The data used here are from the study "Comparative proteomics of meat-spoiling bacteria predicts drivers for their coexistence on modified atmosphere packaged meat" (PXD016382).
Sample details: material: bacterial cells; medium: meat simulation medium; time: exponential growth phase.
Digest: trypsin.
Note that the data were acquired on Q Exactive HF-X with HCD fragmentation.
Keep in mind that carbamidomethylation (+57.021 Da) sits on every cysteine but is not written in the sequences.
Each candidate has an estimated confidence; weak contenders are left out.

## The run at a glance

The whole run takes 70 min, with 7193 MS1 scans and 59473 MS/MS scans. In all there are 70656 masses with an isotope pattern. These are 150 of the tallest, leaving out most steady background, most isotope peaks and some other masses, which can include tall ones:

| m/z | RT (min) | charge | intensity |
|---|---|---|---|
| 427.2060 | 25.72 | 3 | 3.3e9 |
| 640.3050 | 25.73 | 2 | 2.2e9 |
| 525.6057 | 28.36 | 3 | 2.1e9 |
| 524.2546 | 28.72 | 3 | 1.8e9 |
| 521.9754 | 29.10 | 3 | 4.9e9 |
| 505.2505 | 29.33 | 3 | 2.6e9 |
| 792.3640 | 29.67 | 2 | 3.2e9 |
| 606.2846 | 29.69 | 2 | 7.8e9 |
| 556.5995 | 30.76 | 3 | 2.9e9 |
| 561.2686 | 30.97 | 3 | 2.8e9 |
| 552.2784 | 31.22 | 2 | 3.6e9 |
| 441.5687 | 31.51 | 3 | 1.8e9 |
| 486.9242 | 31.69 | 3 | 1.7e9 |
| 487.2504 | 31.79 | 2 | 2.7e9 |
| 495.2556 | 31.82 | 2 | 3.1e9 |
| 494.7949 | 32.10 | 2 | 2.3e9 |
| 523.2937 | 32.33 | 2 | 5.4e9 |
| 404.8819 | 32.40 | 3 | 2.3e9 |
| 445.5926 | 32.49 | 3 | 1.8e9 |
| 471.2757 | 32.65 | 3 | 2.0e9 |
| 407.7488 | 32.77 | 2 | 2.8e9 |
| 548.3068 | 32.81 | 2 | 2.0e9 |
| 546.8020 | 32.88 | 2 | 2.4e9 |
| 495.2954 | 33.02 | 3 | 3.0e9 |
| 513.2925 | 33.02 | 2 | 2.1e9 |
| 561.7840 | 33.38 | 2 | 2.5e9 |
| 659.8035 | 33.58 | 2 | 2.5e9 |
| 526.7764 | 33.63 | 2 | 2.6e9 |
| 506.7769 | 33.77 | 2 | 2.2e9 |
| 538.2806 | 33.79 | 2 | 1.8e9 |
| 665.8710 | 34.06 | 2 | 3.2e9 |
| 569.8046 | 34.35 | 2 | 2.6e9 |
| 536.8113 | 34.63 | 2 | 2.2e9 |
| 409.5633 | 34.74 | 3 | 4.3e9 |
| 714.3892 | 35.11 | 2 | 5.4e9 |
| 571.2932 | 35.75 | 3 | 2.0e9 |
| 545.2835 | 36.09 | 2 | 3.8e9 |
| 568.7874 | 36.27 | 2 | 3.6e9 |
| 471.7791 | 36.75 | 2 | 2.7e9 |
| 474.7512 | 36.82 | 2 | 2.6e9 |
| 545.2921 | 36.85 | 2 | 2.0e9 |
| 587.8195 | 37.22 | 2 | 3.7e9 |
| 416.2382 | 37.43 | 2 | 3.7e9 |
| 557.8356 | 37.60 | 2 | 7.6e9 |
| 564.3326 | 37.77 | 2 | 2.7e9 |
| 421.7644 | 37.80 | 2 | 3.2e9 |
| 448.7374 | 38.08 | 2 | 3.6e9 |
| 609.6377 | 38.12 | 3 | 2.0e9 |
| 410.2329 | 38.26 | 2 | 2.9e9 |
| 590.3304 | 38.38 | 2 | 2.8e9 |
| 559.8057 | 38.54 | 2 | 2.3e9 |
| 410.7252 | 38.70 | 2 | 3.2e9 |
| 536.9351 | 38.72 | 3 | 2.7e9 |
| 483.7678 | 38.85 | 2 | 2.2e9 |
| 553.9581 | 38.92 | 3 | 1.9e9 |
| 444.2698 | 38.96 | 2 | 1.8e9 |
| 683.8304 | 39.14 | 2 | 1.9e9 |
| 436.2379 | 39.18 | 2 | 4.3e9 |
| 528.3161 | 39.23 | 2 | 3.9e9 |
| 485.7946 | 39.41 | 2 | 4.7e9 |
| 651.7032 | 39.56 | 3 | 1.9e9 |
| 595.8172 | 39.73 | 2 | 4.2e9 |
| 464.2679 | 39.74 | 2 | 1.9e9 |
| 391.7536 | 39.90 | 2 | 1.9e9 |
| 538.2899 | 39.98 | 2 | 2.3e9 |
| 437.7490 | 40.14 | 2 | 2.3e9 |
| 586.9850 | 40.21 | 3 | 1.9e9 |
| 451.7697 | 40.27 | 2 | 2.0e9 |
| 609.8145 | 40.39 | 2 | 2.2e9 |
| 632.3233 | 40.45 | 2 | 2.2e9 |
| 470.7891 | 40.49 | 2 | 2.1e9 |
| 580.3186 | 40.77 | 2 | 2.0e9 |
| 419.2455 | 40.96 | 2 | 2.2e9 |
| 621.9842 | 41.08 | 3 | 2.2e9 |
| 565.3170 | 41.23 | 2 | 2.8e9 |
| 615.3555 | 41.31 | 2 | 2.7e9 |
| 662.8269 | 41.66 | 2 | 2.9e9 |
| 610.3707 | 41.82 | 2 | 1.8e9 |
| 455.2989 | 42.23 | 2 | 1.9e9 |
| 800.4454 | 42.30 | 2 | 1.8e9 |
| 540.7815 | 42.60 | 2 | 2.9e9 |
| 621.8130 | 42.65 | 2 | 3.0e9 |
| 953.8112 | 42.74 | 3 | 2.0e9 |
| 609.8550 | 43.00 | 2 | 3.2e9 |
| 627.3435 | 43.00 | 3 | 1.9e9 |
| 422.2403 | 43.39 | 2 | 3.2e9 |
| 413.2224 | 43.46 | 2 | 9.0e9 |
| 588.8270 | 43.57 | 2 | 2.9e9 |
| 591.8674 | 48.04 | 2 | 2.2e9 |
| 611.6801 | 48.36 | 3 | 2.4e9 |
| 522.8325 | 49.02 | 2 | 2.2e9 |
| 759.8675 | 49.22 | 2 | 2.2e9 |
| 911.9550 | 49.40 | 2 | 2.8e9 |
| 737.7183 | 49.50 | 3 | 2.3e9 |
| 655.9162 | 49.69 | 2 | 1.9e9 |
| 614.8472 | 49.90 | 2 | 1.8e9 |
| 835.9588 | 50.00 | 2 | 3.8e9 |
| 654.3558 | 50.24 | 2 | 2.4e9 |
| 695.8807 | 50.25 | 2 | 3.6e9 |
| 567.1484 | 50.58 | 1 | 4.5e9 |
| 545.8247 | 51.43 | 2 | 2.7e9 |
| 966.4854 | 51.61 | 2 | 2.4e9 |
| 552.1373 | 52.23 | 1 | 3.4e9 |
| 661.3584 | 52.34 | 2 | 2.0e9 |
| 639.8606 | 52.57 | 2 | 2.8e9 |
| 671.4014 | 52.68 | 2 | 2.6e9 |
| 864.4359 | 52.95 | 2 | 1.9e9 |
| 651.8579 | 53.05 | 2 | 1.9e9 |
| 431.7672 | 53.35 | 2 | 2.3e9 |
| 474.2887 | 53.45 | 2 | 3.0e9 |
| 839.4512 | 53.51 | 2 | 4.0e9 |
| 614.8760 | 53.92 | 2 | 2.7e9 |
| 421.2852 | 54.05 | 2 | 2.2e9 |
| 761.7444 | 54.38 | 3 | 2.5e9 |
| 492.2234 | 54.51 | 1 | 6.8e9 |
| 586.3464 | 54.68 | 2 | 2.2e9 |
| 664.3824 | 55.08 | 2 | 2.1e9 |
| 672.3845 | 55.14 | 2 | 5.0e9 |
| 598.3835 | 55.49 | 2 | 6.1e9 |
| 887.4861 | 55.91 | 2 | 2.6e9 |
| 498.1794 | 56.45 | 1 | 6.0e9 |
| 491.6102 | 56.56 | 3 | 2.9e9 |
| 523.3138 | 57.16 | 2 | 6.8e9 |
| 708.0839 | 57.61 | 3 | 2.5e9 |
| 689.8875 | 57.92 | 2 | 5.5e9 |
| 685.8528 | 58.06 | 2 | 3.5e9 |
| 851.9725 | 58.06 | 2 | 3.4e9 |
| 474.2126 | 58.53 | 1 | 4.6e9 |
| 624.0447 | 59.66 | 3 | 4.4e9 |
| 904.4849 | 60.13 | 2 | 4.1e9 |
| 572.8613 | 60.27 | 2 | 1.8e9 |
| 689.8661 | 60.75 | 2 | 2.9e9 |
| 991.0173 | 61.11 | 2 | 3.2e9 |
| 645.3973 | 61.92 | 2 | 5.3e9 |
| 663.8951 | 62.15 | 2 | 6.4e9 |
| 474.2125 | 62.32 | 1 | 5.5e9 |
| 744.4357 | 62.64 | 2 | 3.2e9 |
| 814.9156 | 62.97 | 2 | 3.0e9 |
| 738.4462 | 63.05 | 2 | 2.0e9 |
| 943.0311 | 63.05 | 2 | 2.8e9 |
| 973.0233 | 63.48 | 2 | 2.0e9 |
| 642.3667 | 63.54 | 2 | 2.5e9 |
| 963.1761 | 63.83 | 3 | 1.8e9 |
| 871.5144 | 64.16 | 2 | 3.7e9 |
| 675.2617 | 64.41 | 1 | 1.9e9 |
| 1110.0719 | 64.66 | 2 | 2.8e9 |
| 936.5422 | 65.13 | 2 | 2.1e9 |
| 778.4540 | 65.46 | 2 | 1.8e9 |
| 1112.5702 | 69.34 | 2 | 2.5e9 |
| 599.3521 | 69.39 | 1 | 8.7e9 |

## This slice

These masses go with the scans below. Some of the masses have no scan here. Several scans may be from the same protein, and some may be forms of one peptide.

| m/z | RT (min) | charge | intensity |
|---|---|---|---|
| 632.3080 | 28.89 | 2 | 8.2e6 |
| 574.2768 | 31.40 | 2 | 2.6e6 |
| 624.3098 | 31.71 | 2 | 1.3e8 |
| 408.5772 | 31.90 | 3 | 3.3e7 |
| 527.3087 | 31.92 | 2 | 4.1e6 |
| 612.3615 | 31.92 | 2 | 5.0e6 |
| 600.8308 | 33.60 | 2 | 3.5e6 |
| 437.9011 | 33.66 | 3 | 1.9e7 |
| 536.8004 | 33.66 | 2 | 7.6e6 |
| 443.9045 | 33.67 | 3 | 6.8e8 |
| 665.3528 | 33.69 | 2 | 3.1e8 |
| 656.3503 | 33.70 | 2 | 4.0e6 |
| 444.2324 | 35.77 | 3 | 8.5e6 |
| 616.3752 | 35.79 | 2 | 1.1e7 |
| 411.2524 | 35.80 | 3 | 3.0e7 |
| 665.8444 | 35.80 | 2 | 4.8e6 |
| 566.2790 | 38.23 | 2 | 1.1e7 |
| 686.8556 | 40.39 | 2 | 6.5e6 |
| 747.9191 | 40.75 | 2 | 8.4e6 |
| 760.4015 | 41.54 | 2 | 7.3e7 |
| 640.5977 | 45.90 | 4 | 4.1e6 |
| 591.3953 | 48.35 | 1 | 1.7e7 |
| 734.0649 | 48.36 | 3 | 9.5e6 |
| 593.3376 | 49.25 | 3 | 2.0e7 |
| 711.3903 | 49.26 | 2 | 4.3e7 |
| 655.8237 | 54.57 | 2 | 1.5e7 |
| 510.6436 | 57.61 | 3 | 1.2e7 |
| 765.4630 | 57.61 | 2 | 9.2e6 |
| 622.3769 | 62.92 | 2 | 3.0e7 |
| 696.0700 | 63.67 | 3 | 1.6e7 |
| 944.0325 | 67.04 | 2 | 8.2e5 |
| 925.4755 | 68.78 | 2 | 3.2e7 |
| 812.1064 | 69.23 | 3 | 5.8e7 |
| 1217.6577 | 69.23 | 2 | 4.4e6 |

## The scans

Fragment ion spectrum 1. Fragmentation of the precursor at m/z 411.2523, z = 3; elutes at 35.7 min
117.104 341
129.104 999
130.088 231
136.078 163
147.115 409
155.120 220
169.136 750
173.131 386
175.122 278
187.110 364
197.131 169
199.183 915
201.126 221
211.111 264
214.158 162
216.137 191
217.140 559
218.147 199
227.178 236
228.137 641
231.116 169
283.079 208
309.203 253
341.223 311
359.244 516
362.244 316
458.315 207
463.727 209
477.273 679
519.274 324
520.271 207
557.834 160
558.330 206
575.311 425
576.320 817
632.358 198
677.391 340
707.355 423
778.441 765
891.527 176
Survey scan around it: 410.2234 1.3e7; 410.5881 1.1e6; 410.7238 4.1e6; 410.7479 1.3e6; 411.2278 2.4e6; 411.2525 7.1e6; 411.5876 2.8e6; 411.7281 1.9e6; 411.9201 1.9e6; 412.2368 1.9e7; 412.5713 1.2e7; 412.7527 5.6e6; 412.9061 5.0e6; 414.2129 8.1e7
Interpretation: VQLITTVDSKK [high, 99%]
Source protein: Cell shape-determining protein MreC (mreC, A0A5F0MS29)
Peak labels:
129.104 y1-H2O
130.088 y1-NH3
147.115 y1
211.111 b2-NH3
228.137 b2
341.223 b3
362.244 y3
477.273 y4
557.834 y10-H2O^2
558.330 y5-H2O
677.391 y6
778.441 y7
891.527 y8

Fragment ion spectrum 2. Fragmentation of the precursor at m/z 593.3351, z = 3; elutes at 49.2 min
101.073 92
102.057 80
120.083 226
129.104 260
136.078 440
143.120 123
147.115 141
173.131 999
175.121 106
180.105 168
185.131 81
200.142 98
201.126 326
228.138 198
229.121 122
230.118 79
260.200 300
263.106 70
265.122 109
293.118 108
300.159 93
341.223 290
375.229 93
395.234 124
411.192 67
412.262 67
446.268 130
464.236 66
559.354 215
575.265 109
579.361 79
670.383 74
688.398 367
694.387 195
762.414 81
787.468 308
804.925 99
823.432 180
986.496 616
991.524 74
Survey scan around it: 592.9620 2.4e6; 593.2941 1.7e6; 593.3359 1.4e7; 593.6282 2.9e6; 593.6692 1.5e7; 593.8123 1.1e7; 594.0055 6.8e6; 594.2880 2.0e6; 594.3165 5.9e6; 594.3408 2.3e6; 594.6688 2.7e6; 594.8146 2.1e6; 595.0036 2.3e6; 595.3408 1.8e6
Interpretation: IDKLYETQVELADLK [high, 99%]
Source protein: Cell shape-determining protein MreC (mreC, A0A5F0MS29)
Peak labels:
101.073 immonium Q
102.057 immonium E
129.104 y1-H2O
136.078 immonium Y
147.115 y1
201.126 a2
229.121 b2
260.200 y2
300.159 LAD internal
375.229 y3
446.268 y4
559.354 y5
670.383 y6-H2O
688.398 y6
762.414 b6
787.468 y7
991.524 b8

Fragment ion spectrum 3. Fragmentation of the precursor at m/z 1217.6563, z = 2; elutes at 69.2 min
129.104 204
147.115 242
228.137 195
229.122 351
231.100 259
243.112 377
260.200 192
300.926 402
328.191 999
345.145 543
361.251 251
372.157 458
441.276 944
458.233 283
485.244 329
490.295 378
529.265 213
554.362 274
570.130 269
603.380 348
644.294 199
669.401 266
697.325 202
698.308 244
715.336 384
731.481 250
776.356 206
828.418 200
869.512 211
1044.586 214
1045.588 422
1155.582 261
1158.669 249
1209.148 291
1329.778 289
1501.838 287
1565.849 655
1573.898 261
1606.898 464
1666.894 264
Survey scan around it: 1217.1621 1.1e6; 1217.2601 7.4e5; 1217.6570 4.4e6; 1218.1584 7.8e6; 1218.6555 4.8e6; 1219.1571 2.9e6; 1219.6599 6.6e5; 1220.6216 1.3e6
Interpretation: TENLADAINYIENELKIETLK [high, 99%]
Source protein: Uncharacterized protein (CKN69_01225, A0A2R7ZYG1)
Peak labels:
129.104 y1-H2O
147.115 y1
228.137 NL internal
231.100 b2
260.200 y2
345.145 b3
361.251 y3
458.233 b4
490.295 y4
529.265 b5
603.380 y5
644.294 b6
697.325 b7-H2O
698.308 b7-NH3
715.336 b7
731.481 y6
828.418 b8
1045.588 y18^2
1209.148 precursor-NH3^2
1329.778 y11
1606.898 y13

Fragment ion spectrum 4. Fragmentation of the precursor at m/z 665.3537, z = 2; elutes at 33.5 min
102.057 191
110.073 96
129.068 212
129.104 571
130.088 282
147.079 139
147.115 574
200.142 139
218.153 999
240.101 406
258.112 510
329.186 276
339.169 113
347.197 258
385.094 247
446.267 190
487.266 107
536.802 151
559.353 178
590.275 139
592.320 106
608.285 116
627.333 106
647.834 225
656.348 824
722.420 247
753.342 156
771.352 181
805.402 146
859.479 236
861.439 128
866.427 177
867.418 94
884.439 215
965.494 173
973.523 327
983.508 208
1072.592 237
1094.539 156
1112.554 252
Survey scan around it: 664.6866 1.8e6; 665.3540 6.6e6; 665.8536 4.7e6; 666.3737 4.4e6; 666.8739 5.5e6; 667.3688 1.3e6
Interpretation: EQVNHYLVEAK [high, 99%]
Source protein: Uncharacterized protein (CKN69_01225, A0A2R7ZYG1)
Peak labels:
102.057 a1
110.073 immonium H
129.104 y1-H2O
130.088 y1-NH3
147.115 y1
200.142 y2-H2O
218.153 y2
240.101 b2-H2O
258.112 b2
329.186 a3
339.169 b3-H2O
347.197 y3
446.267 y4
487.266 y8^2
536.802 y9^2
559.353 y5
590.275 b5-H2O
592.320 y10-NH3^2
608.285 b5
656.348 precursor-H2O^2
722.420 y6
753.342 b6-H2O
771.352 b6
859.479 y7
866.427 b7-H2O
867.418 b7-NH3
884.439 b7
965.494 b8-H2O
973.523 y8
983.508 b8
1072.592 y9
1094.539 b9-H2O
1112.554 b9

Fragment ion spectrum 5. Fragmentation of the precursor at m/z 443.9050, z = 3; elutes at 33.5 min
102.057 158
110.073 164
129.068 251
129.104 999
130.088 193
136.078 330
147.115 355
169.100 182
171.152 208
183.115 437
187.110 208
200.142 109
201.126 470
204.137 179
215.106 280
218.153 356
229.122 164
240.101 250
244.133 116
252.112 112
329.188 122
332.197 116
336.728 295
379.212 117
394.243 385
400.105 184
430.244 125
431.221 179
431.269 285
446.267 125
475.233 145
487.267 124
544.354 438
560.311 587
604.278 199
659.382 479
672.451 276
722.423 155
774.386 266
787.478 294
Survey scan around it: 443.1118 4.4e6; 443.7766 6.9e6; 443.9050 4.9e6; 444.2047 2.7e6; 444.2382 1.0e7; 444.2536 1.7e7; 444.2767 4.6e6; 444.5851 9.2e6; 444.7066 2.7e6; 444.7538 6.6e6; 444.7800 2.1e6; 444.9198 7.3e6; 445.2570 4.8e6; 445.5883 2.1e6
Same neutral mass as scan 4, at another charge and at about the same time. Recurring here: scan 4's y1, y2, y4, y6 and y8^2.
Interpretation: EQVNHYLVEAK [high, 99%]
Source protein: Uncharacterized protein (CKN69_01225, A0A2R7ZYG1)
Peak labels:
102.057 a1
110.073 immonium H
129.104 y1-H2O
130.088 y1-NH3
136.078 immonium Y
147.115 y1
200.142 y2-H2O
201.126 y2-NH3
218.153 y2
240.101 b2-H2O
329.188 a3
430.244 y7^2
446.267 y4
487.267 y8^2
722.423 y6

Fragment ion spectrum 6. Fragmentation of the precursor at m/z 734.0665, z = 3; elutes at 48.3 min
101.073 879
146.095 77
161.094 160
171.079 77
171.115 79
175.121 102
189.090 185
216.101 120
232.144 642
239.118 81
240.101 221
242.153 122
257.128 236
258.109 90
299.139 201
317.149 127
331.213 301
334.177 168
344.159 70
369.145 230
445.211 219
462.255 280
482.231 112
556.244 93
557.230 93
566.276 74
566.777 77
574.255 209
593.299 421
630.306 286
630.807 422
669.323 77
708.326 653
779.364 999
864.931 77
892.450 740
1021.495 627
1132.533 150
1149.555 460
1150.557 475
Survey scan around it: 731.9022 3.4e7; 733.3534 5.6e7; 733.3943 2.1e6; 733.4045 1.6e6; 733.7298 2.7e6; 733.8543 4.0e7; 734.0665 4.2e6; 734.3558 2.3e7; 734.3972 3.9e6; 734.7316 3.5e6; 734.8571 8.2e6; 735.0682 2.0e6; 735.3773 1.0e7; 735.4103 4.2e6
Interpretation: not identified

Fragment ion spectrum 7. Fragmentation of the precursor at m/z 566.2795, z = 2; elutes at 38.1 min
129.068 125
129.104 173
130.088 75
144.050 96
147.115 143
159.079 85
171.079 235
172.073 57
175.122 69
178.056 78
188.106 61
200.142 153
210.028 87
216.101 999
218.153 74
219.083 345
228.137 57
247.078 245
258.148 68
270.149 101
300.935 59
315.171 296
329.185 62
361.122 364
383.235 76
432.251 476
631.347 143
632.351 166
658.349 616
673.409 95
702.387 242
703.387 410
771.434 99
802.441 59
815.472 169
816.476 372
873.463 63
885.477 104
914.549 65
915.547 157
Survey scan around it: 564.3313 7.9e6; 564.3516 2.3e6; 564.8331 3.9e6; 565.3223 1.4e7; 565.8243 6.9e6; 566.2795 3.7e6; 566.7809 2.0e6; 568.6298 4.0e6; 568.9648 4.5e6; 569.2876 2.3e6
Interpretation: DMNLPEPSTK [high, 99%]
Source protein: VOC family protein (CKN69_10730, A0A2R8A185)
Peak labels:
129.104 y1-H2O
130.088 y1-NH3
147.115 y1
219.083 a2
247.078 b2
361.122 b3
432.251 y4
658.349 y6
771.434 y7
885.477 y8
Likely co-fragmented peptide: TNVLAGNELAK (2+), giving b2 216.101, y2 218.153, b3 315.171, y6 631.347, y7 702.387, y8 815.472

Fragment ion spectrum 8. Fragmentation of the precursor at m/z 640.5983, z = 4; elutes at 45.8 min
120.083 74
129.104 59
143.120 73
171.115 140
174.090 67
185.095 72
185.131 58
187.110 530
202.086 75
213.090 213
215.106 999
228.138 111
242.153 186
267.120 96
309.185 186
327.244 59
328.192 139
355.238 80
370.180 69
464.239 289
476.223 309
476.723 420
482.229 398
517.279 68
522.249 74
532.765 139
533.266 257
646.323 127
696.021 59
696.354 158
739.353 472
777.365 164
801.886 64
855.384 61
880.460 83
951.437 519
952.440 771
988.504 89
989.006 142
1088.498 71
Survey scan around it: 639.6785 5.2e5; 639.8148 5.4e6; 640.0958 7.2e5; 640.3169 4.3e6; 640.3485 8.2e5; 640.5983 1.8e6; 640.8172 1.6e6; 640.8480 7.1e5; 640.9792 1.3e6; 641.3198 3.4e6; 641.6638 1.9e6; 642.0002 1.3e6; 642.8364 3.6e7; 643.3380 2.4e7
Interpretation: VAALVQSESGQIHGIINGYDKETK selected as M+2 [low, 60%]
Source protein: Cell shape-determining protein MreC (mreC, A0A5F0MS29), if the peptide is right
Peak labels:
129.104 y1-H2O
143.120 a2
171.115 b2
242.153 b3
327.244 a4
355.238 b4
880.460 y16^2
988.504 y18^2
989.006 y18^2+i

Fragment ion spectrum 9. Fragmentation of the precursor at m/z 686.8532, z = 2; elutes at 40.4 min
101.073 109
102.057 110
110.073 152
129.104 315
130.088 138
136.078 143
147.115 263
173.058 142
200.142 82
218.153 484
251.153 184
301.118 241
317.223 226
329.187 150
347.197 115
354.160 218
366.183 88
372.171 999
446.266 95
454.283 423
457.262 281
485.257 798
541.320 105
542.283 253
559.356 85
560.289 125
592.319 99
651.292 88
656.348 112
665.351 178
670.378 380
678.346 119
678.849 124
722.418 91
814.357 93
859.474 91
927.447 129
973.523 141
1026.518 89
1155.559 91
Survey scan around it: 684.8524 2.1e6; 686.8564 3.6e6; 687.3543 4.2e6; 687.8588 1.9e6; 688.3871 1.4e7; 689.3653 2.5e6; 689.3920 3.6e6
Relative to scan 5, the neutral mass is about 43.00 Da heavier. The peaks in common include that scan's y1, y2, y4 and y6.
Interpretation: [Carbamyl]-EQVNHYLVEAK [fairly high, 90%]
Source protein: Uncharacterized protein (CKN69_01225, A0A2R7ZYG1)
Peak labels:
101.073 immonium Q
102.057 immonium E
110.073 immonium H
129.104 y1-H2O
130.088 y1-NH3
136.078 immonium Y
147.115 y1
173.058 b1
200.142 y2-H2O
218.153 y2
301.118 b2
329.187 y3-H2O
347.197 y3
446.266 y4
559.356 y5
592.319 y10-NH3^2
651.292 b5
678.346 precursor-NH3^2
678.849 precursor-NH3^2+i
722.418 y6
814.357 b6
859.474 y7
927.447 b7
973.523 y8
1026.518 b8
1155.559 b9

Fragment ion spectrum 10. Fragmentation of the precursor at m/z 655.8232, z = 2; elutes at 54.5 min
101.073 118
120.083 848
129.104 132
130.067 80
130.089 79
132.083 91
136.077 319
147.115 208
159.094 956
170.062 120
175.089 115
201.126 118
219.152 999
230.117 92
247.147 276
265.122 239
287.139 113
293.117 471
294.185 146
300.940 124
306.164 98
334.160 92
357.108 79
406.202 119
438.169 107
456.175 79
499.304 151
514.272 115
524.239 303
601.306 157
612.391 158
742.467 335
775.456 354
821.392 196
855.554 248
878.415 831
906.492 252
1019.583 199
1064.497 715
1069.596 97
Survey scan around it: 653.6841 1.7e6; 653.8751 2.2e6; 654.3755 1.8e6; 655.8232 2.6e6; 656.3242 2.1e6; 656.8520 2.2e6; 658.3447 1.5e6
Interpretation: VFWGGYSGYFK [high, 99%]
Source protein: VOC family protein (CKN69_10730, A0A2R8A185)
Peak labels:
120.083 immonium F
129.104 y1-H2O
130.089 y1-NH3
136.077 immonium Y
147.115 y1
159.094 immonium W
219.152 a2
247.147 b2
294.185 y2
306.164 FW-CO internal
334.160 FW internal
514.272 y4
524.239 y9-NH3^2
601.306 y5
821.392 y7
878.415 y8
1064.497 y9

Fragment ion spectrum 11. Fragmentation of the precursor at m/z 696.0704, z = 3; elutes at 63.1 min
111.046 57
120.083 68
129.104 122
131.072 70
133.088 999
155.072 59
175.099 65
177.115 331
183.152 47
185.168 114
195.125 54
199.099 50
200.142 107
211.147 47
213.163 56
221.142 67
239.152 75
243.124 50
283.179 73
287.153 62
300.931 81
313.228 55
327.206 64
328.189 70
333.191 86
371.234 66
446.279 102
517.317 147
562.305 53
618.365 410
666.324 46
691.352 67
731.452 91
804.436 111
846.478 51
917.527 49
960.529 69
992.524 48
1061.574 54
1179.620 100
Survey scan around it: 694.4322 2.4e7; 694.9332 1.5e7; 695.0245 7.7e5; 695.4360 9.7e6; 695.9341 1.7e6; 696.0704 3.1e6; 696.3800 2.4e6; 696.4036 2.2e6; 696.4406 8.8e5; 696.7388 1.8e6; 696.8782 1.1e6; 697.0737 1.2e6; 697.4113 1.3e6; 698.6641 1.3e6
Interpretation: AKLPIVQQFTNDITAITGR [high, 99%]
Source protein: Cell shape-determining protein MreC (mreC, A0A5F0MS29)
Peak labels:
120.083 immonium F
200.142 b2
313.228 b3
333.191 y3
446.279 y4
517.317 y5
618.365 y6
731.452 y7
846.478 y8
960.529 y9
1061.574 y10

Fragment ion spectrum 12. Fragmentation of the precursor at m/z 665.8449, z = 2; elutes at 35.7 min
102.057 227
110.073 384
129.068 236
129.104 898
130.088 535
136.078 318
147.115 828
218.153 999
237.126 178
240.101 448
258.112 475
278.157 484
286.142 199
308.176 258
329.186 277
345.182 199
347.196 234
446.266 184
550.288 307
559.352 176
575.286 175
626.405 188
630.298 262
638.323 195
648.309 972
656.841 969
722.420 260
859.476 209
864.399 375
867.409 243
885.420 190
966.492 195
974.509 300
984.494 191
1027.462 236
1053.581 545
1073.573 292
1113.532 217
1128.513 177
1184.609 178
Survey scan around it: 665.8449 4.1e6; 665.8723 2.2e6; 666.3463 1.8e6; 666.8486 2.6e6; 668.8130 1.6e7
Compared with scan 5, the neutral mass is about 0.98 Da heavier. Recurring here: scan 5's y1, y2, y4 and y6.
Interpretation: EQVN[Deamidated]HYLVEAK [high, 99%]
Source protein: Uncharacterized protein (CKN69_01225, A0A2R7ZYG1)
Peak labels:
102.057 a1
110.073 immonium H
129.104 y1-H2O
130.088 y1-NH3
136.078 immonium Y
147.115 y1
218.153 y2
240.101 b2-H2O
258.112 b2
329.186 a3
347.196 y3
446.266 y4
559.352 y5
656.841 precursor-H2O^2
722.420 y6
859.476 y7
867.409 b7-H2O
885.420 b7
966.492 b8-H2O
974.509 y8
984.494 b8
1073.573 y9
1113.532 b9
1184.609 y10-NH3

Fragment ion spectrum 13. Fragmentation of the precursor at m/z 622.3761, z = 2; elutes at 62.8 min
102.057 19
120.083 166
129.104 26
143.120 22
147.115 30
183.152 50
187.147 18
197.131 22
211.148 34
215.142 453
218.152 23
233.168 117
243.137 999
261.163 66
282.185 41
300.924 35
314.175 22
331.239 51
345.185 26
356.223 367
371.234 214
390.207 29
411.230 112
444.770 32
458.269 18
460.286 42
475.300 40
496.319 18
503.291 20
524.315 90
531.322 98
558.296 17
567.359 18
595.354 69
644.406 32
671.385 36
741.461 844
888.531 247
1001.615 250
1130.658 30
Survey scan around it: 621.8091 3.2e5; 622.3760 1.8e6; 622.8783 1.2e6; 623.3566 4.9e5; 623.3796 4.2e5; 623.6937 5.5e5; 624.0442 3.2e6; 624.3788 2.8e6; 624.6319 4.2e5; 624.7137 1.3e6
Interpretation: LELFPIAELAK [high, 99%]
Source protein: VOC family protein (CKN69_10730, A0A2R8A185)
Peak labels:
102.057 immonium E
120.083 immonium F
129.104 y1-H2O
147.115 y1
183.152 PI-CO internal
211.148 PI internal
215.142 a2
218.152 y2
233.168 LF-CO internal
243.137 b2
261.163 LF internal
282.185 PIA internal
314.175 IAE internal
331.239 y3
356.223 b3
371.234 y7^2
390.207 ELF internal
411.230 PIAE internal
444.770 y8^2
460.286 y4
475.300 a4
503.291 b4
524.315 PIAEL internal
531.322 y5
595.354 PIAELA internal
644.406 y6
741.461 y7
888.531 y8
1001.615 y9
1130.658 y10

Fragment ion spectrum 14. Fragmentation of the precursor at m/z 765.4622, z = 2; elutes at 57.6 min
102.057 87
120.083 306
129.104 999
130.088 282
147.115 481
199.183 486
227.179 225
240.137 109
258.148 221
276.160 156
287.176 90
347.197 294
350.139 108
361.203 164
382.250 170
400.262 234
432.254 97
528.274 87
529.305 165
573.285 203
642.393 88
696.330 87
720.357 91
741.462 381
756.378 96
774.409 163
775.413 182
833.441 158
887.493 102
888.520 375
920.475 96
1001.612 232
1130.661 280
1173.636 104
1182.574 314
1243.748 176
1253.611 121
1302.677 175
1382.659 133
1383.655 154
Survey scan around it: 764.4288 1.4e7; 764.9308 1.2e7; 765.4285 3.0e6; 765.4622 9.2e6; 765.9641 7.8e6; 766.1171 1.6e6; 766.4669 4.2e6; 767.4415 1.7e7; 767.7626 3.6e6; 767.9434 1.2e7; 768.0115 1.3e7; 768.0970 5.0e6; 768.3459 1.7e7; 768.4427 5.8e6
Relative to scan 13, this peptide measures about 286.17 Da heavier. Recurring here: scan 13's y1, y7, y9 and y10. Moved by the same mass: that scan's b2 to 529.305 (b5 here), b3 to 642.393 (b6 here).
Interpretation: GTKLELFPIAELAK [fairly high, 90%]
Source protein: VOC family protein (CKN69_10730, A0A2R8A185)
Peak labels:
102.057 immonium E
120.083 immonium F
129.104 y1-H2O
130.088 y1-NH3
147.115 y1
287.176 b3
382.250 b4-H2O
400.262 b4
529.305 b5
642.393 b6
741.462 y7
1001.612 y9
1130.661 y10
1243.748 y11
Likely co-fragmented peptide: IIEGDILGGIDGLDK (2+), giving b2 227.179, y4 432.254, b5 528.274, y8 774.409, y9 887.493

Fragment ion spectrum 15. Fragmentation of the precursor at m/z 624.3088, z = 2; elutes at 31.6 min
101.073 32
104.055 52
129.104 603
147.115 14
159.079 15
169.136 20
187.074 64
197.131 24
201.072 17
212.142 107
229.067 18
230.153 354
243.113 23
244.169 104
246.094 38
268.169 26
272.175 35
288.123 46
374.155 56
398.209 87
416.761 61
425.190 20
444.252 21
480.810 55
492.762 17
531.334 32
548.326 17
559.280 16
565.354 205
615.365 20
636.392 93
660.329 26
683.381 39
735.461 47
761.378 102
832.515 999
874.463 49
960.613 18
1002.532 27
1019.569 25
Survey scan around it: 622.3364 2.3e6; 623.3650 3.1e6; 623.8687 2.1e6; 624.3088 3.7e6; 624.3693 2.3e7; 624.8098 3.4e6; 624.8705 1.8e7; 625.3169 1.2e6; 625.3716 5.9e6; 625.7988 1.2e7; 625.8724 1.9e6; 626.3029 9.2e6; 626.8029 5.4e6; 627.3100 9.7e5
Interpretation: MNQITTDAEPK [fairly high, 90%]
Source protein: Cell shape-determining protein MreC (mreC, A0A5F0MS29)
Peak labels:
101.073 immonium Q
104.055 immonium M
129.104 y1-H2O
147.115 y1
229.067 b2-NH3
244.169 y2
246.094 b2
374.155 b3
444.252 y4
492.762 y9-H2O^2
559.280 y5
660.329 y6
761.378 y7
874.463 y8
1002.532 y9
Likely co-fragmented peptide: GETKPVAPPVPR (2+), giving b2 187.074, y2 272.175, b3 288.123, y5 565.354, y6 636.392, b7 683.381, y7 735.461, y8 832.515, y9 960.613

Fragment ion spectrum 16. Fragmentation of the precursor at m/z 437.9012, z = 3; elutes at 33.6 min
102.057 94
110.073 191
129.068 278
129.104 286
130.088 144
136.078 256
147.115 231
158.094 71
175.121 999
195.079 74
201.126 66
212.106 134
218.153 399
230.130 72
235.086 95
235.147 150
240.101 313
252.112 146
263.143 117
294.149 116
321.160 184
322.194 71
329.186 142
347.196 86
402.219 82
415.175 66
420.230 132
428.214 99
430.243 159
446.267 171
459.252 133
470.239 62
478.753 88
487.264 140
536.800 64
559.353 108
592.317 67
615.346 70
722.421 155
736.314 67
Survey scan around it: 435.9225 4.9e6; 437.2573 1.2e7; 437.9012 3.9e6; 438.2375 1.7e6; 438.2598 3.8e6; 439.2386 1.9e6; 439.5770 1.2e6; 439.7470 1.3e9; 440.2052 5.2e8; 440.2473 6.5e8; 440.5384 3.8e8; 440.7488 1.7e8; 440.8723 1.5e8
Compared with scan 4, the neutral mass is about 18.01 Da lighter. The peaks in common include that scan's y1, y2, y3, y4, y5, y6, y8^2 and y9^2. Moved by the same mass: that scan's b2 to 240.101.
Interpretation: [Glu->pyro-Glu]-EQVNHYLVEAK [medium, 75%]
Source protein: Uncharacterized protein (CKN69_01225, A0A2R7ZYG1), if the peptide is right
Peak labels:
102.057 immonium E
110.073 immonium H
129.104 y1-H2O
130.088 y1-NH3
136.078 immonium Y
147.115 y1
201.126 y2-NH3
212.106 a2
218.153 y2
240.101 b2
252.112 NH internal
321.160 b3-H2O
329.186 y3-H2O
347.196 y3
415.175 NHY internal
430.243 y7^2
446.267 y4
478.753 y8-NH3^2
487.264 y8^2
536.800 y9^2
559.353 y5
592.317 y10-NH3^2
722.421 y6
736.314 b6-NH3

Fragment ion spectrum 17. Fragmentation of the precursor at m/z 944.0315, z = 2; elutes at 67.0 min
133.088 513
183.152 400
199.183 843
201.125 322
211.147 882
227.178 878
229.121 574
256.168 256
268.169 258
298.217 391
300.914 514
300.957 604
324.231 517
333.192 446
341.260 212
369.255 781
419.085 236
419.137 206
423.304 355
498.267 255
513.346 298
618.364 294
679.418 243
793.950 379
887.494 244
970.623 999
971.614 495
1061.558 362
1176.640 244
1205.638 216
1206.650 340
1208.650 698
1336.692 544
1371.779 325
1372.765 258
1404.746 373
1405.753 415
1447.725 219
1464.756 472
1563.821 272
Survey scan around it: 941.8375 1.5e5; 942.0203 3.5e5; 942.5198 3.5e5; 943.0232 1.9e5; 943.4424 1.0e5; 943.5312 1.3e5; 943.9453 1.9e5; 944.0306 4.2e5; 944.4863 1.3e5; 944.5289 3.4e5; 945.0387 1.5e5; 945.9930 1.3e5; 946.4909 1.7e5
Compared with scan 11, this peptide measures about 199.14 Da lighter. The peaks in common include that scan's y3, y6 and y10.
Interpretation: LPIVQQFTNDITAITGR [high, 99%]
Source protein: Cell shape-determining protein MreC (mreC, A0A5F0MS29)
Peak labels:
183.152 a2
211.147 b2
324.231 b3
333.192 y3
423.304 b4
618.364 y6
679.418 b6
887.494 y16^2
1061.558 y10
1208.650 y11
1336.692 y12
1447.725 y13-NH3
1464.756 y13
1563.821 y14

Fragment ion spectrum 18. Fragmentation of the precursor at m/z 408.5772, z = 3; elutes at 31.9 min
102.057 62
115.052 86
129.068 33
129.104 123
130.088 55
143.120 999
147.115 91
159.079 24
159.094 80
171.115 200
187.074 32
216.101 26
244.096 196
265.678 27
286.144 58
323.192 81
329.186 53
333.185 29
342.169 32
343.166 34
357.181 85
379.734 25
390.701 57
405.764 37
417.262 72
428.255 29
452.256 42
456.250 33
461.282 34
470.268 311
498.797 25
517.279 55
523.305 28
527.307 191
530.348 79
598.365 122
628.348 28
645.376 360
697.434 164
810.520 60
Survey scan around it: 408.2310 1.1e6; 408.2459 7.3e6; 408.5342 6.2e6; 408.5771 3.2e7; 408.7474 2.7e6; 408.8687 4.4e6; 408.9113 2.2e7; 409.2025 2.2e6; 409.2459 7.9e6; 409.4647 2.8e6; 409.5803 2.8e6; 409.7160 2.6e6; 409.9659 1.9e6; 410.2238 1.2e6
Interpretation: AVGGEIVKPPEK [high, 99%]
Source protein: VOC family protein (CKN69_10730, A0A2R8A185)
Peak labels:
102.057 immonium E
115.052 GG internal
129.104 y1-H2O
130.088 y1-NH3
143.120 a2
147.115 y1
159.079 GE-CO internal
171.115 b2
187.074 GE internal
244.096 GGE internal
343.166 VGGE internal
357.181 GGEI internal
405.764 y7^2
452.256 y4-H2O
461.282 y8-H2O^2
470.268 y4
498.797 y9^2
527.307 y10^2
598.365 y5
697.434 y6
810.520 y7

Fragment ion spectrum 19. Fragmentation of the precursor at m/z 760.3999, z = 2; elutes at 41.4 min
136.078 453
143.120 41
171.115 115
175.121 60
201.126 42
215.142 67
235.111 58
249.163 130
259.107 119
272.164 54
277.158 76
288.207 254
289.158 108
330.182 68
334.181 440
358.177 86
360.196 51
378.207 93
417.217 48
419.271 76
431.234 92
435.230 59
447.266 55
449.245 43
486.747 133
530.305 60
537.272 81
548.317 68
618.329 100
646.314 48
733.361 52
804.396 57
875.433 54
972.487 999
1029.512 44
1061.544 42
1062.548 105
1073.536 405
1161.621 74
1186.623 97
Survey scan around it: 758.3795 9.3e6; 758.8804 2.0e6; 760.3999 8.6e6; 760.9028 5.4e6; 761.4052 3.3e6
Interpretation: VAYITPAADTNDIR [high, 99%]
Source protein: Cell shape-determining protein MreC (mreC, A0A5F0MS29)
Peak labels:
136.078 immonium Y
143.120 a2
171.115 b2
175.121 y1
215.142 IT internal
235.111 AY internal
249.163 YI-CO internal
277.158 YI internal
288.207 y2
334.181 b3
360.196 YIT-H2O internal
378.207 YIT internal
419.271 a4
447.266 b4
449.245 AYIT internal
486.747 y9^2
530.305 b5-H2O
537.272 y10^2
548.317 b5
618.329 y5
733.361 y6
804.396 y7
875.433 y8
972.487 y9
1073.536 y10
1186.623 y11

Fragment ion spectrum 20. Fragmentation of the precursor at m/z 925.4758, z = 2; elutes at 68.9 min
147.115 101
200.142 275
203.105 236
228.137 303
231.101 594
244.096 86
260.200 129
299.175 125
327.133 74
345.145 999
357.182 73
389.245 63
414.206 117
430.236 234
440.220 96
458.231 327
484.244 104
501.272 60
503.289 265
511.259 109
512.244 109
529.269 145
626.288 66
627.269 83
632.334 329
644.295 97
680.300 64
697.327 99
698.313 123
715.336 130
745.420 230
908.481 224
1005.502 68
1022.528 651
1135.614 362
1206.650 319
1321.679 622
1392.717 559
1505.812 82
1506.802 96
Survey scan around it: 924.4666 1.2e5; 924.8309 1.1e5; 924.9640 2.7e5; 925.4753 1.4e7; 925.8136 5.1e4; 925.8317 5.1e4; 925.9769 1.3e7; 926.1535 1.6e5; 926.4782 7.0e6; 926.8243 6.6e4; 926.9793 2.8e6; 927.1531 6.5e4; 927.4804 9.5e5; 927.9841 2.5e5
Against scan 3, the neutral mass is about 584.36 Da lighter. Recurring here: that scan's b2, b3, b4, b5, b6, b7, y1 and y2. Moved by the same mass: that scan's y11 to 745.420 (y6 here), y13 to 1022.528 (y8 here).
Interpretation: TENLADAINYIENELK [high, 99%]
Source protein: Uncharacterized protein (CKN69_01225, A0A2R7ZYG1)
Peak labels:
147.115 y1
200.142 NL-CO internal
203.105 a2
228.137 NL internal
231.101 b2
244.096 EN internal
260.200 y2
299.175 NLA internal
327.133 b3-H2O
345.145 b3
357.182 ENL internal
389.245 y3
414.206 NLAD internal
430.236 a4
440.220 b4-H2O
458.231 b4
501.272 a5
503.289 y4
511.259 b5-H2O
512.244 b5-NH3
529.269 b5
626.288 b6-H2O
627.269 b6-NH3
632.334 y5
644.295 b6
697.327 b7-H2O
698.313 b7-NH3
715.336 b7
745.420 y6
908.481 y7
1005.502 y8-NH3
1022.528 y8
1135.614 y9
1206.650 y10
1321.679 y11
1392.717 y12
1505.812 y13

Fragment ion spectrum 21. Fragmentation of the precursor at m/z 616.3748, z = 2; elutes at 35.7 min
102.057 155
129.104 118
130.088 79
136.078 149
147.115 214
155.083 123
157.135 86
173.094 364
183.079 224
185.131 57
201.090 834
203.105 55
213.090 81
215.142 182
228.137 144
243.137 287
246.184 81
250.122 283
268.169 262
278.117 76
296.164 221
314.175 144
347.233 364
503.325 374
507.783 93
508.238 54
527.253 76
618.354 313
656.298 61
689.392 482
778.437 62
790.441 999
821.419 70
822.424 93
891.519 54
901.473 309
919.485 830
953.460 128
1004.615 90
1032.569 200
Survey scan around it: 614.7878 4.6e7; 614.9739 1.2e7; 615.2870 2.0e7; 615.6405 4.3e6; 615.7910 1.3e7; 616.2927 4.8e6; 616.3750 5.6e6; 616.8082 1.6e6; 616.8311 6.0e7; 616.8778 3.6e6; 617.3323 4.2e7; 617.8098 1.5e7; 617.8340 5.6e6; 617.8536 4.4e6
The same neutral mass as scan 1, at another charge and at about the same time. Shared peaks include that scan's b2, y1, y7 and y8.
Interpretation: VQLITTVDSKK [fairly high, 90%]
Source protein: Cell shape-determining protein MreC (mreC, A0A5F0MS29)
Peak labels:
129.104 y1-H2O
130.088 y1-NH3
147.115 y1
228.137 b2
778.437 y7
891.519 y8
1004.615 y9
Likely co-fragmented peptide: EAIETADGVTVK (2+), giving b2 201.090, y2 246.184, b3 314.175, y3 347.233, y5 503.325, y6 618.354, y7 689.392, y8 790.441, y9 919.485, y10 1032.569

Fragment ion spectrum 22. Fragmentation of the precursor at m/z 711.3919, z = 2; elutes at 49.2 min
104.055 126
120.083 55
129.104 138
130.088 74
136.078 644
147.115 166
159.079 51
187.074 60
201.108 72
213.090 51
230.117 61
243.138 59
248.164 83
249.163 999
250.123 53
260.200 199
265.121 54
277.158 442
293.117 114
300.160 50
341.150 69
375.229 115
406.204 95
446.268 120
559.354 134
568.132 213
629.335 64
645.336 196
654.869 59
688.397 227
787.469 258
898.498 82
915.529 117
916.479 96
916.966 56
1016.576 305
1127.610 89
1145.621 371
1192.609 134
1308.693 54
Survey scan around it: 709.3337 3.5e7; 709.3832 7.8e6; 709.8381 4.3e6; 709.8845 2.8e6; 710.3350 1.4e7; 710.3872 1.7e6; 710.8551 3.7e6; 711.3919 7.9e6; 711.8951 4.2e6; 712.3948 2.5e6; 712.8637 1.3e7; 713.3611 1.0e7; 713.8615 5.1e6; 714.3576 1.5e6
Against scan 2, the neutral mass is about 356.21 Da lighter. Recurring here: scan 2's y1, y2, y3, y4, y5, y6 and y7. Shifted by that mass: scan 2's b6 to 406.204 (b3 here).
Interpretation: LYETQVELADLK [high, 99%]
Source protein: Cell shape-determining protein MreC (mreC, A0A5F0MS29)
Peak labels:
129.104 y1-H2O
130.088 y1-NH3
136.078 immonium Y
147.115 y1
159.079 AD-CO internal
187.074 AD internal
230.117 TQ internal
243.138 EL internal
249.163 a2
260.200 y2
265.121 YE-CO internal
277.158 b2
293.117 YE internal
300.160 LAD internal
375.229 y3
406.204 b3
446.268 y4
559.354 y5
688.397 y6
787.469 y7
898.498 y8-NH3
915.529 y8
1016.576 y9
1127.610 y10-H2O
1145.621 y10
1308.693 y11

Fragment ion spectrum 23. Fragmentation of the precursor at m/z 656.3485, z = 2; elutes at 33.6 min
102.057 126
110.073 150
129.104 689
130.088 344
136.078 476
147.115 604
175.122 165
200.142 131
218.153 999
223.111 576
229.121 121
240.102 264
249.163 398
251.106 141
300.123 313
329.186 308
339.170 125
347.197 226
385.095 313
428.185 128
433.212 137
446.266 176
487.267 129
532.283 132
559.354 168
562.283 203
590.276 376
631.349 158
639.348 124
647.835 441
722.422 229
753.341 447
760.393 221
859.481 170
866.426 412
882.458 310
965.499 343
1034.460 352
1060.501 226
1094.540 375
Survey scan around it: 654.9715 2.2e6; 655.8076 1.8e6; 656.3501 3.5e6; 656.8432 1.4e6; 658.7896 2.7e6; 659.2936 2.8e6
Compared with scan 4, this peptide measures about 18.01 Da lighter. The peaks in common include that scan's y1, y2, y3, y4, y5, y6, y7 and y8^2. Moved by the same mass: that scan's b2 to 240.102, b5 to 590.276, b6 to 753.341, b7 to 866.426, b8 to 965.499.
Interpretation: [Glu->pyro-Glu]-EQVNHYLVEAK [medium, 75%]
Source protein: Uncharacterized protein (CKN69_01225, A0A2R7ZYG1), if the peptide is right
Peak labels:
102.057 immonium E
110.073 immonium H
129.104 y1-H2O
130.088 y1-NH3
136.078 immonium Y
147.115 y1
200.142 y2-H2O
218.153 y2
229.121 VE internal
240.102 b2
329.186 y3-H2O
339.170 b3
347.197 y3
446.266 y4
487.267 y8^2
559.354 y5
562.283 a5
590.276 b5
647.835 precursor-NH3^2
722.422 y6
753.341 b6
859.481 y7
866.426 b7
965.499 b8
1094.540 b9

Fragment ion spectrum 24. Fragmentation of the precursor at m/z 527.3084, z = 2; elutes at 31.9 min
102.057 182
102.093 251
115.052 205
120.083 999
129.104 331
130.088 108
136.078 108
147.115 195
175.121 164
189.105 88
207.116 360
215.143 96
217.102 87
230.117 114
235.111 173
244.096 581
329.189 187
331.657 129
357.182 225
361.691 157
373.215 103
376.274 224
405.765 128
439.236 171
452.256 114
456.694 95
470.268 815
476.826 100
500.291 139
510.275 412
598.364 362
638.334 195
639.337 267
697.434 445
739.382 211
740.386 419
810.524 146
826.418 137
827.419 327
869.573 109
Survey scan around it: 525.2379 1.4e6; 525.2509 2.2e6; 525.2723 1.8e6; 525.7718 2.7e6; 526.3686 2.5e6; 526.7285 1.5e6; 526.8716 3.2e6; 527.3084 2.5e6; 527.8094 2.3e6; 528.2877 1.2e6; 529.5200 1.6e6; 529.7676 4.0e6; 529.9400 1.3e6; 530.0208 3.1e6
Relative to scan 18, the neutral mass is about 170.11 Da lighter. The two peak together, so the shorter may have broken off the longer in the ion source. Shared peaks include scan 18's y1, y4, y5, y6, y7 and y7^2.
Interpretation: GGEIVKPPEK [high, 99%]
Source protein: VOC family protein (CKN69_10730, A0A2R8A185)
Peak labels:
102.057 immonium E
115.052 b2
129.104 y1-H2O
130.088 y1-NH3
147.115 y1
244.096 b3
329.189 a4
357.182 b4
373.215 y3
405.765 y7^2
452.256 y4-H2O
470.268 y4
598.364 y5
697.434 y6
810.524 y7

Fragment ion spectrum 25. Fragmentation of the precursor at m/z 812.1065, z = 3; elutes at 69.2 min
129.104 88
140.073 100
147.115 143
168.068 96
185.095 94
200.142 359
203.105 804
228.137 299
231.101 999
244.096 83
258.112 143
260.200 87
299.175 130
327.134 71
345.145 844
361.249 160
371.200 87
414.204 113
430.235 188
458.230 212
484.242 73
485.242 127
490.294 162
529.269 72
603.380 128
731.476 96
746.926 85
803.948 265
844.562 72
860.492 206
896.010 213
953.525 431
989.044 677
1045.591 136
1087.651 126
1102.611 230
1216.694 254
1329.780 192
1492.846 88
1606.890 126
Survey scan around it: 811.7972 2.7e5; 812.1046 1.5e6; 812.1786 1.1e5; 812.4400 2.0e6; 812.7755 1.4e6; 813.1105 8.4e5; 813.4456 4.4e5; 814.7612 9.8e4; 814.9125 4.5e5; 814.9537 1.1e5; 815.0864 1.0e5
The same neutral mass as scan 3, at another charge and at about the same time. The peaks in common include that scan's y2, y3, y4, y5, y6, y11, y13 and y18^2.
Interpretation: TENLADAINYIENELKIETLK [high, 99%]
Source protein: Uncharacterized protein (CKN69_01225, A0A2R7ZYG1)
Peak labels:
129.104 y1-H2O
147.115 y1
200.142 NL-CO internal
203.105 a2
228.137 NL internal
231.101 b2
244.096 EN internal
258.112 ADA internal
260.200 y2
299.175 NLA internal
327.134 b3-H2O
345.145 b3
361.249 y3
371.200 LADA internal
414.204 NLAD internal
430.235 a4
458.230 b4
490.294 y4
529.269 b5
603.380 y5
731.476 y6
746.926 y12^2
803.948 y13^2
844.562 y7
860.492 y14^2
896.010 y15^2
953.525 y16^2
989.044 y17^2
1045.591 y18^2
1087.651 y9
1102.611 y19^2
1216.694 y10
1329.780 y11
1492.846 y12
1606.890 y13

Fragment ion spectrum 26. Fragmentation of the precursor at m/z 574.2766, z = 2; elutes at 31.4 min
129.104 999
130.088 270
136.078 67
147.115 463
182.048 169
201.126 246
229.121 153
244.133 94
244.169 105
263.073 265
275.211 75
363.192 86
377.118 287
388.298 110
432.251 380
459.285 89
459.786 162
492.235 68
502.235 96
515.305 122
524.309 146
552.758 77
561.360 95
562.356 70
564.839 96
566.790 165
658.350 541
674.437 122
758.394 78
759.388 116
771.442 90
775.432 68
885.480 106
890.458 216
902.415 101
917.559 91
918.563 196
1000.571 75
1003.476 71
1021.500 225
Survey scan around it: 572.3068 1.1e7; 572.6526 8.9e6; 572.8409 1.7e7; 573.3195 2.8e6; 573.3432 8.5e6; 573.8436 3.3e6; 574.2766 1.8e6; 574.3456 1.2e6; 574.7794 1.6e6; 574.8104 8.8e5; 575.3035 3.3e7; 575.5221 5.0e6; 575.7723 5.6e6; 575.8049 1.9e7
Compared with scan 7, the neutral mass is about 15.99 Da heavier. The peaks in common include that scan's y1, y4, y6, y7 and y8. Shifted by that mass: that scan's b2 to 263.073, b3 to 377.118.
Interpretation: DM[Oxidation]NLPEPSTK [high, 99%]
Source protein: VOC family protein (CKN69_10730, A0A2R8A185)
Peak labels:
129.104 y1-H2O
130.088 y1-NH3
147.115 y1
263.073 b2
377.118 b3
432.251 y4
658.350 y6
771.442 y7
885.480 y8

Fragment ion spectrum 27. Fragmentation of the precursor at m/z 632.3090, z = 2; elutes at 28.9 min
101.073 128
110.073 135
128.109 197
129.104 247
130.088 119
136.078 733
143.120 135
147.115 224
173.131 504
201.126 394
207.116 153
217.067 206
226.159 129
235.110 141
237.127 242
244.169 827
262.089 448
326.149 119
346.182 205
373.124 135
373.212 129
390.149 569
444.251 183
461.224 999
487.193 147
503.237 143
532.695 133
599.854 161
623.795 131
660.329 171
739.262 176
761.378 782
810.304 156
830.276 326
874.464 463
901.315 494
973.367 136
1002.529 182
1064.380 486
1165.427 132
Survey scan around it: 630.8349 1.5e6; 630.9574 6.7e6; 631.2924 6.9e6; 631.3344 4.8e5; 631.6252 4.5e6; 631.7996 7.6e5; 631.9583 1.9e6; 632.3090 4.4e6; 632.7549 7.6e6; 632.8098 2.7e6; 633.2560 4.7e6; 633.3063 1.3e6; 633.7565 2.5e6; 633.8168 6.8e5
Relative to scan 15, the neutral mass is about 16.00 Da heavier. Recurring here: scan 15's y1, y2, y4, y6, y7, y8 and y9. Moved by the same mass: scan 15's b2 to 262.089, b3 to 390.149.
Interpretation: M[Oxidation]NQITTDAEPK [high, 99%]
Source protein: Cell shape-determining protein MreC (mreC, A0A5F0MS29)
Peak labels:
101.073 immonium Q
129.104 y1-H2O
130.088 y1-NH3
147.115 y1
226.159 y2-H2O
244.169 y2
262.089 b2
326.149 b3-CH4SO
373.124 b3-NH3
373.212 y3
390.149 b3
444.251 y4
503.237 b4
623.795 precursor-NH3^2
660.329 y6
761.378 y7
874.464 y8
1002.529 y9

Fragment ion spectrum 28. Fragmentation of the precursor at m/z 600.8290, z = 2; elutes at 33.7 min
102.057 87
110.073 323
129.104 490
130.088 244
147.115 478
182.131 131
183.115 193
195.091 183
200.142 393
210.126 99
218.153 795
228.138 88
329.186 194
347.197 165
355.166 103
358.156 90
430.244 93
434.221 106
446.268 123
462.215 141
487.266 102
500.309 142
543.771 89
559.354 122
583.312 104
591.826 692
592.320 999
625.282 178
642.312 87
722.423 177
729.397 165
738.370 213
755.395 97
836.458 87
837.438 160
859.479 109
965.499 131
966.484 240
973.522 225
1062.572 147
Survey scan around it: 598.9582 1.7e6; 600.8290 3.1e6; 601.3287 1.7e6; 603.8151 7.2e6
Relative to scan 4, the neutral mass is about 129.05 Da lighter. Recurring here: that scan's y2, y3, y4, y5, y6, y7, y8 and y8^2. Shifted by that mass: scan 4's b6 to 642.312 (b5 here), b7 to 755.395 (b6 here).
Interpretation: QVNHYLVEAK [high, 99%]
Source protein: Uncharacterized protein (CKN69_01225, A0A2R7ZYG1)
Peak labels:
102.057 immonium E
110.073 immonium H
129.104 y1-H2O
130.088 y1-NH3
147.115 y1
200.142 a2
210.126 b2-H2O
218.153 y2
228.138 b2
329.186 y3-H2O
347.197 y3
430.244 y7^2
446.268 y4
462.215 b4-NH3
487.266 y8^2
559.354 y5
591.826 precursor-H2O^2
592.320 precursor-NH3^2
625.282 b5-NH3
642.312 b5
722.423 y6
738.370 b6-NH3
755.395 b6
836.458 b7-H2O
837.438 b7-NH3
859.479 y7
965.499 b8-H2O
966.484 b8-NH3
973.522 y8

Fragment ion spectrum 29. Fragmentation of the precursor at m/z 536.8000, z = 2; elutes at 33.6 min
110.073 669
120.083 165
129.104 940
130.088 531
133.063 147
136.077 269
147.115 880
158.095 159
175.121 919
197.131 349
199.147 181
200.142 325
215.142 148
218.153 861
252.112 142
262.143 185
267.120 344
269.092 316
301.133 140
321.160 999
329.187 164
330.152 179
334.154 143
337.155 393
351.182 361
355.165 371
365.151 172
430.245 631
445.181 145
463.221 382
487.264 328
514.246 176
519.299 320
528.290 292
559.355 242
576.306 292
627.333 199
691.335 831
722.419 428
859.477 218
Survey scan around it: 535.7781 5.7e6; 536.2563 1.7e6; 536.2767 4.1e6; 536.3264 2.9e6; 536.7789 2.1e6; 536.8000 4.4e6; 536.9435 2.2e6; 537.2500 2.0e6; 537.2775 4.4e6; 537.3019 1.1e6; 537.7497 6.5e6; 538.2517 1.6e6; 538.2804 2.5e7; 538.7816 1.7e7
Compared with scan 28, this peptide measures about 128.06 Da lighter. Shared peaks include that scan's y1, y2, y5, y6, y7, y7^2 and y8^2. Moved by the same mass: that scan's b5 to 514.246 (b4 here), b6 to 627.333 (b5 here).
Interpretation: VNHYLVEAK [high, 99%]
Source protein: Uncharacterized protein (CKN69_01225, A0A2R7ZYG1)
Peak labels:
110.073 immonium H
129.104 y1-H2O
130.088 y1-NH3
136.077 immonium Y
147.115 y1
200.142 y2-H2O
218.153 y2
252.112 NH internal
301.133 HY internal
329.187 y3-H2O
334.154 b3-NH3
351.182 b3
430.245 y7^2
487.264 y8^2
514.246 b4
528.290 precursor-NH3^2
559.355 y5
627.333 b5
722.419 y6
859.477 y7

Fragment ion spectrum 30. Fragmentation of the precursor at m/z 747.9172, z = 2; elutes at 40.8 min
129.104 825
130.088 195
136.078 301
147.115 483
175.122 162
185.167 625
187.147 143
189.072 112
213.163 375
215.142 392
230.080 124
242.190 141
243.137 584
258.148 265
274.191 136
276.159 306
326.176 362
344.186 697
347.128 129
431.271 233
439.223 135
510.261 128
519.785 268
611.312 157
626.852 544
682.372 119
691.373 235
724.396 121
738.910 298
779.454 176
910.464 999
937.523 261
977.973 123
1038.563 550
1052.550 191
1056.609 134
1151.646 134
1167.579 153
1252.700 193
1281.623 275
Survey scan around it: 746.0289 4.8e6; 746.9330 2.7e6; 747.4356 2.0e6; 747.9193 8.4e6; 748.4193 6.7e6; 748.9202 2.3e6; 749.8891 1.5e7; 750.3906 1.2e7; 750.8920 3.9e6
Interpretation: IETLKGEITAYEK [high, 99%]
Source protein: Uncharacterized protein (CKN69_01225, A0A2R7ZYG1)
Peak labels:
129.104 y1-H2O
130.088 y1-NH3
136.078 immonium Y
147.115 y1
215.142 a2
242.190 LK internal
243.137 b2
258.148 y2-H2O
276.159 y2
326.176 b3-H2O
344.186 b3
439.223 y3
510.261 y4
519.785 y9^2
611.312 y5
626.852 y11^2
682.372 y12-H2O^2
691.373 y12^2
724.396 y6
738.910 precursor-H2O^2
910.464 y8
1038.563 y9
1056.609 b10
1151.646 y10
1252.700 y11
Likely co-fragmented peptide: VLNDDGTTQYIVR (2+), giving y1 175.122, b2 213.163, y2 274.191, y6 779.454, y8 937.523, y9 1052.550, y10 1167.579, y11 1281.623

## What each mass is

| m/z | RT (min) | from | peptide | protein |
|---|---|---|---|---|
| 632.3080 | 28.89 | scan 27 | M[Oxidation]NQITTDAEPK | mreC |
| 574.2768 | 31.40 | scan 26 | DM[Oxidation]NLPEPSTK | VOC family protein (A0A2R8A185) |
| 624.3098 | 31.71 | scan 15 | MNQITTDAEPK | mreC |
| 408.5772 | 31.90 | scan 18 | AVGGEIVKPPEK | VOC family protein (A0A2R8A185) |
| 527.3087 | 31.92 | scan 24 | GGEIVKPPEK | VOC family protein (A0A2R8A185) |
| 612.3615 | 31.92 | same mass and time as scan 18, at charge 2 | AVGGEIVKPPEK | VOC family protein (A0A2R8A185) |
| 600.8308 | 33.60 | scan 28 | QVNHYLVEAK | Uncharacterized protein (A0A2R7ZYG1) |
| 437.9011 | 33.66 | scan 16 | [Glu->pyro-Glu]-EQVNHYLVEAK (uncertain) | Uncharacterized protein (A0A2R7ZYG1), if the peptide is right |
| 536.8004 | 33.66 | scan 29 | VNHYLVEAK | Uncharacterized protein (A0A2R7ZYG1) |
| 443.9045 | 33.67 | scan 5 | EQVNHYLVEAK | Uncharacterized protein (A0A2R7ZYG1) |
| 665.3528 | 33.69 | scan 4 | EQVNHYLVEAK | Uncharacterized protein (A0A2R7ZYG1) |
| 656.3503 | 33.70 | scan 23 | [Glu->pyro-Glu]-EQVNHYLVEAK (uncertain) | Uncharacterized protein (A0A2R7ZYG1), if the peptide is right |
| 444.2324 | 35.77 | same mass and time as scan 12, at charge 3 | EQVN[Deamidated]HYLVEAK | Uncharacterized protein (A0A2R7ZYG1) |
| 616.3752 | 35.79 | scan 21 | VQLITTVDSKK | mreC |
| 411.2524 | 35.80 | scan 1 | VQLITTVDSKK | mreC |
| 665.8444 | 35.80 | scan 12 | EQVN[Deamidated]HYLVEAK | Uncharacterized protein (A0A2R7ZYG1) |
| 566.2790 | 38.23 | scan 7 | DMNLPEPSTK | VOC family protein (A0A2R8A185) |
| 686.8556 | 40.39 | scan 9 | [Carbamyl]-EQVNHYLVEAK | Uncharacterized protein (A0A2R7ZYG1) |
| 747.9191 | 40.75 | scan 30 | IETLKGEITAYEK | Uncharacterized protein (A0A2R7ZYG1) |
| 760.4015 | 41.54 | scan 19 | VAYITPAADTNDIR | mreC |
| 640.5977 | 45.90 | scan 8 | VAALVQSESGQIHGIINGYDKETK selected as M+2 (uncertain) | mreC, if the peptide is right |
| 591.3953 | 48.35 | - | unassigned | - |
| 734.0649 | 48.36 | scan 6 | unassigned | - |
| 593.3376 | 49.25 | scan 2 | IDKLYETQVELADLK | mreC |
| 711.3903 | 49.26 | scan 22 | LYETQVELADLK | mreC |
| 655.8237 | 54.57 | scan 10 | VFWGGYSGYFK | VOC family protein (A0A2R8A185) |
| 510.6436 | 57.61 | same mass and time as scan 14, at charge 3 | GTKLELFPIAELAK | VOC family protein (A0A2R8A185) |
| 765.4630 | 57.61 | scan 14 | GTKLELFPIAELAK | VOC family protein (A0A2R8A185) |
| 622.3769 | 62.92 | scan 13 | LELFPIAELAK | VOC family protein (A0A2R8A185) |
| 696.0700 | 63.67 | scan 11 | AKLPIVQQFTNDITAITGR | mreC |
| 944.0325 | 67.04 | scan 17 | LPIVQQFTNDITAITGR | mreC |
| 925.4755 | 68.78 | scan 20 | TENLADAINYIENELK | Uncharacterized protein (A0A2R7ZYG1) |
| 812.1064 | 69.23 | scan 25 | TENLADAINYIENELKIETLK | Uncharacterized protein (A0A2R7ZYG1) |
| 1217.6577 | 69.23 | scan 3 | TENLADAINYIENELKIETLK | Uncharacterized protein (A0A2R7ZYG1) |

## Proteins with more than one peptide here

- Scans 1, 2, 11, 15, 17, 19, 21, 22 and 27: 7 peptides of Cell shape-determining protein MreC (mreC, A0A5F0MS29). These scans cover residues 32-50, 83-97, 171-181, 211-221 and 257-270 of its 283 residues. Scan 8 may belong here too.
- Scans 3, 4, 5, 9, 12, 20, 25, 28, 29 and 30: 6 peptides of Uncharacterized protein (CKN69_01225, A0A2R7ZYG1). These scans cover residues 7-17 and 28-56 of its 61 residues. Scans 16 and 23 may belong here too.
- Scans 7, 10, 13, 14, 18, 24 and 26: 6 peptides of VOC family protein (CKN69_10730, A0A2R8A185). These scans cover residues 44-67 and 96-118 of its 144 residues.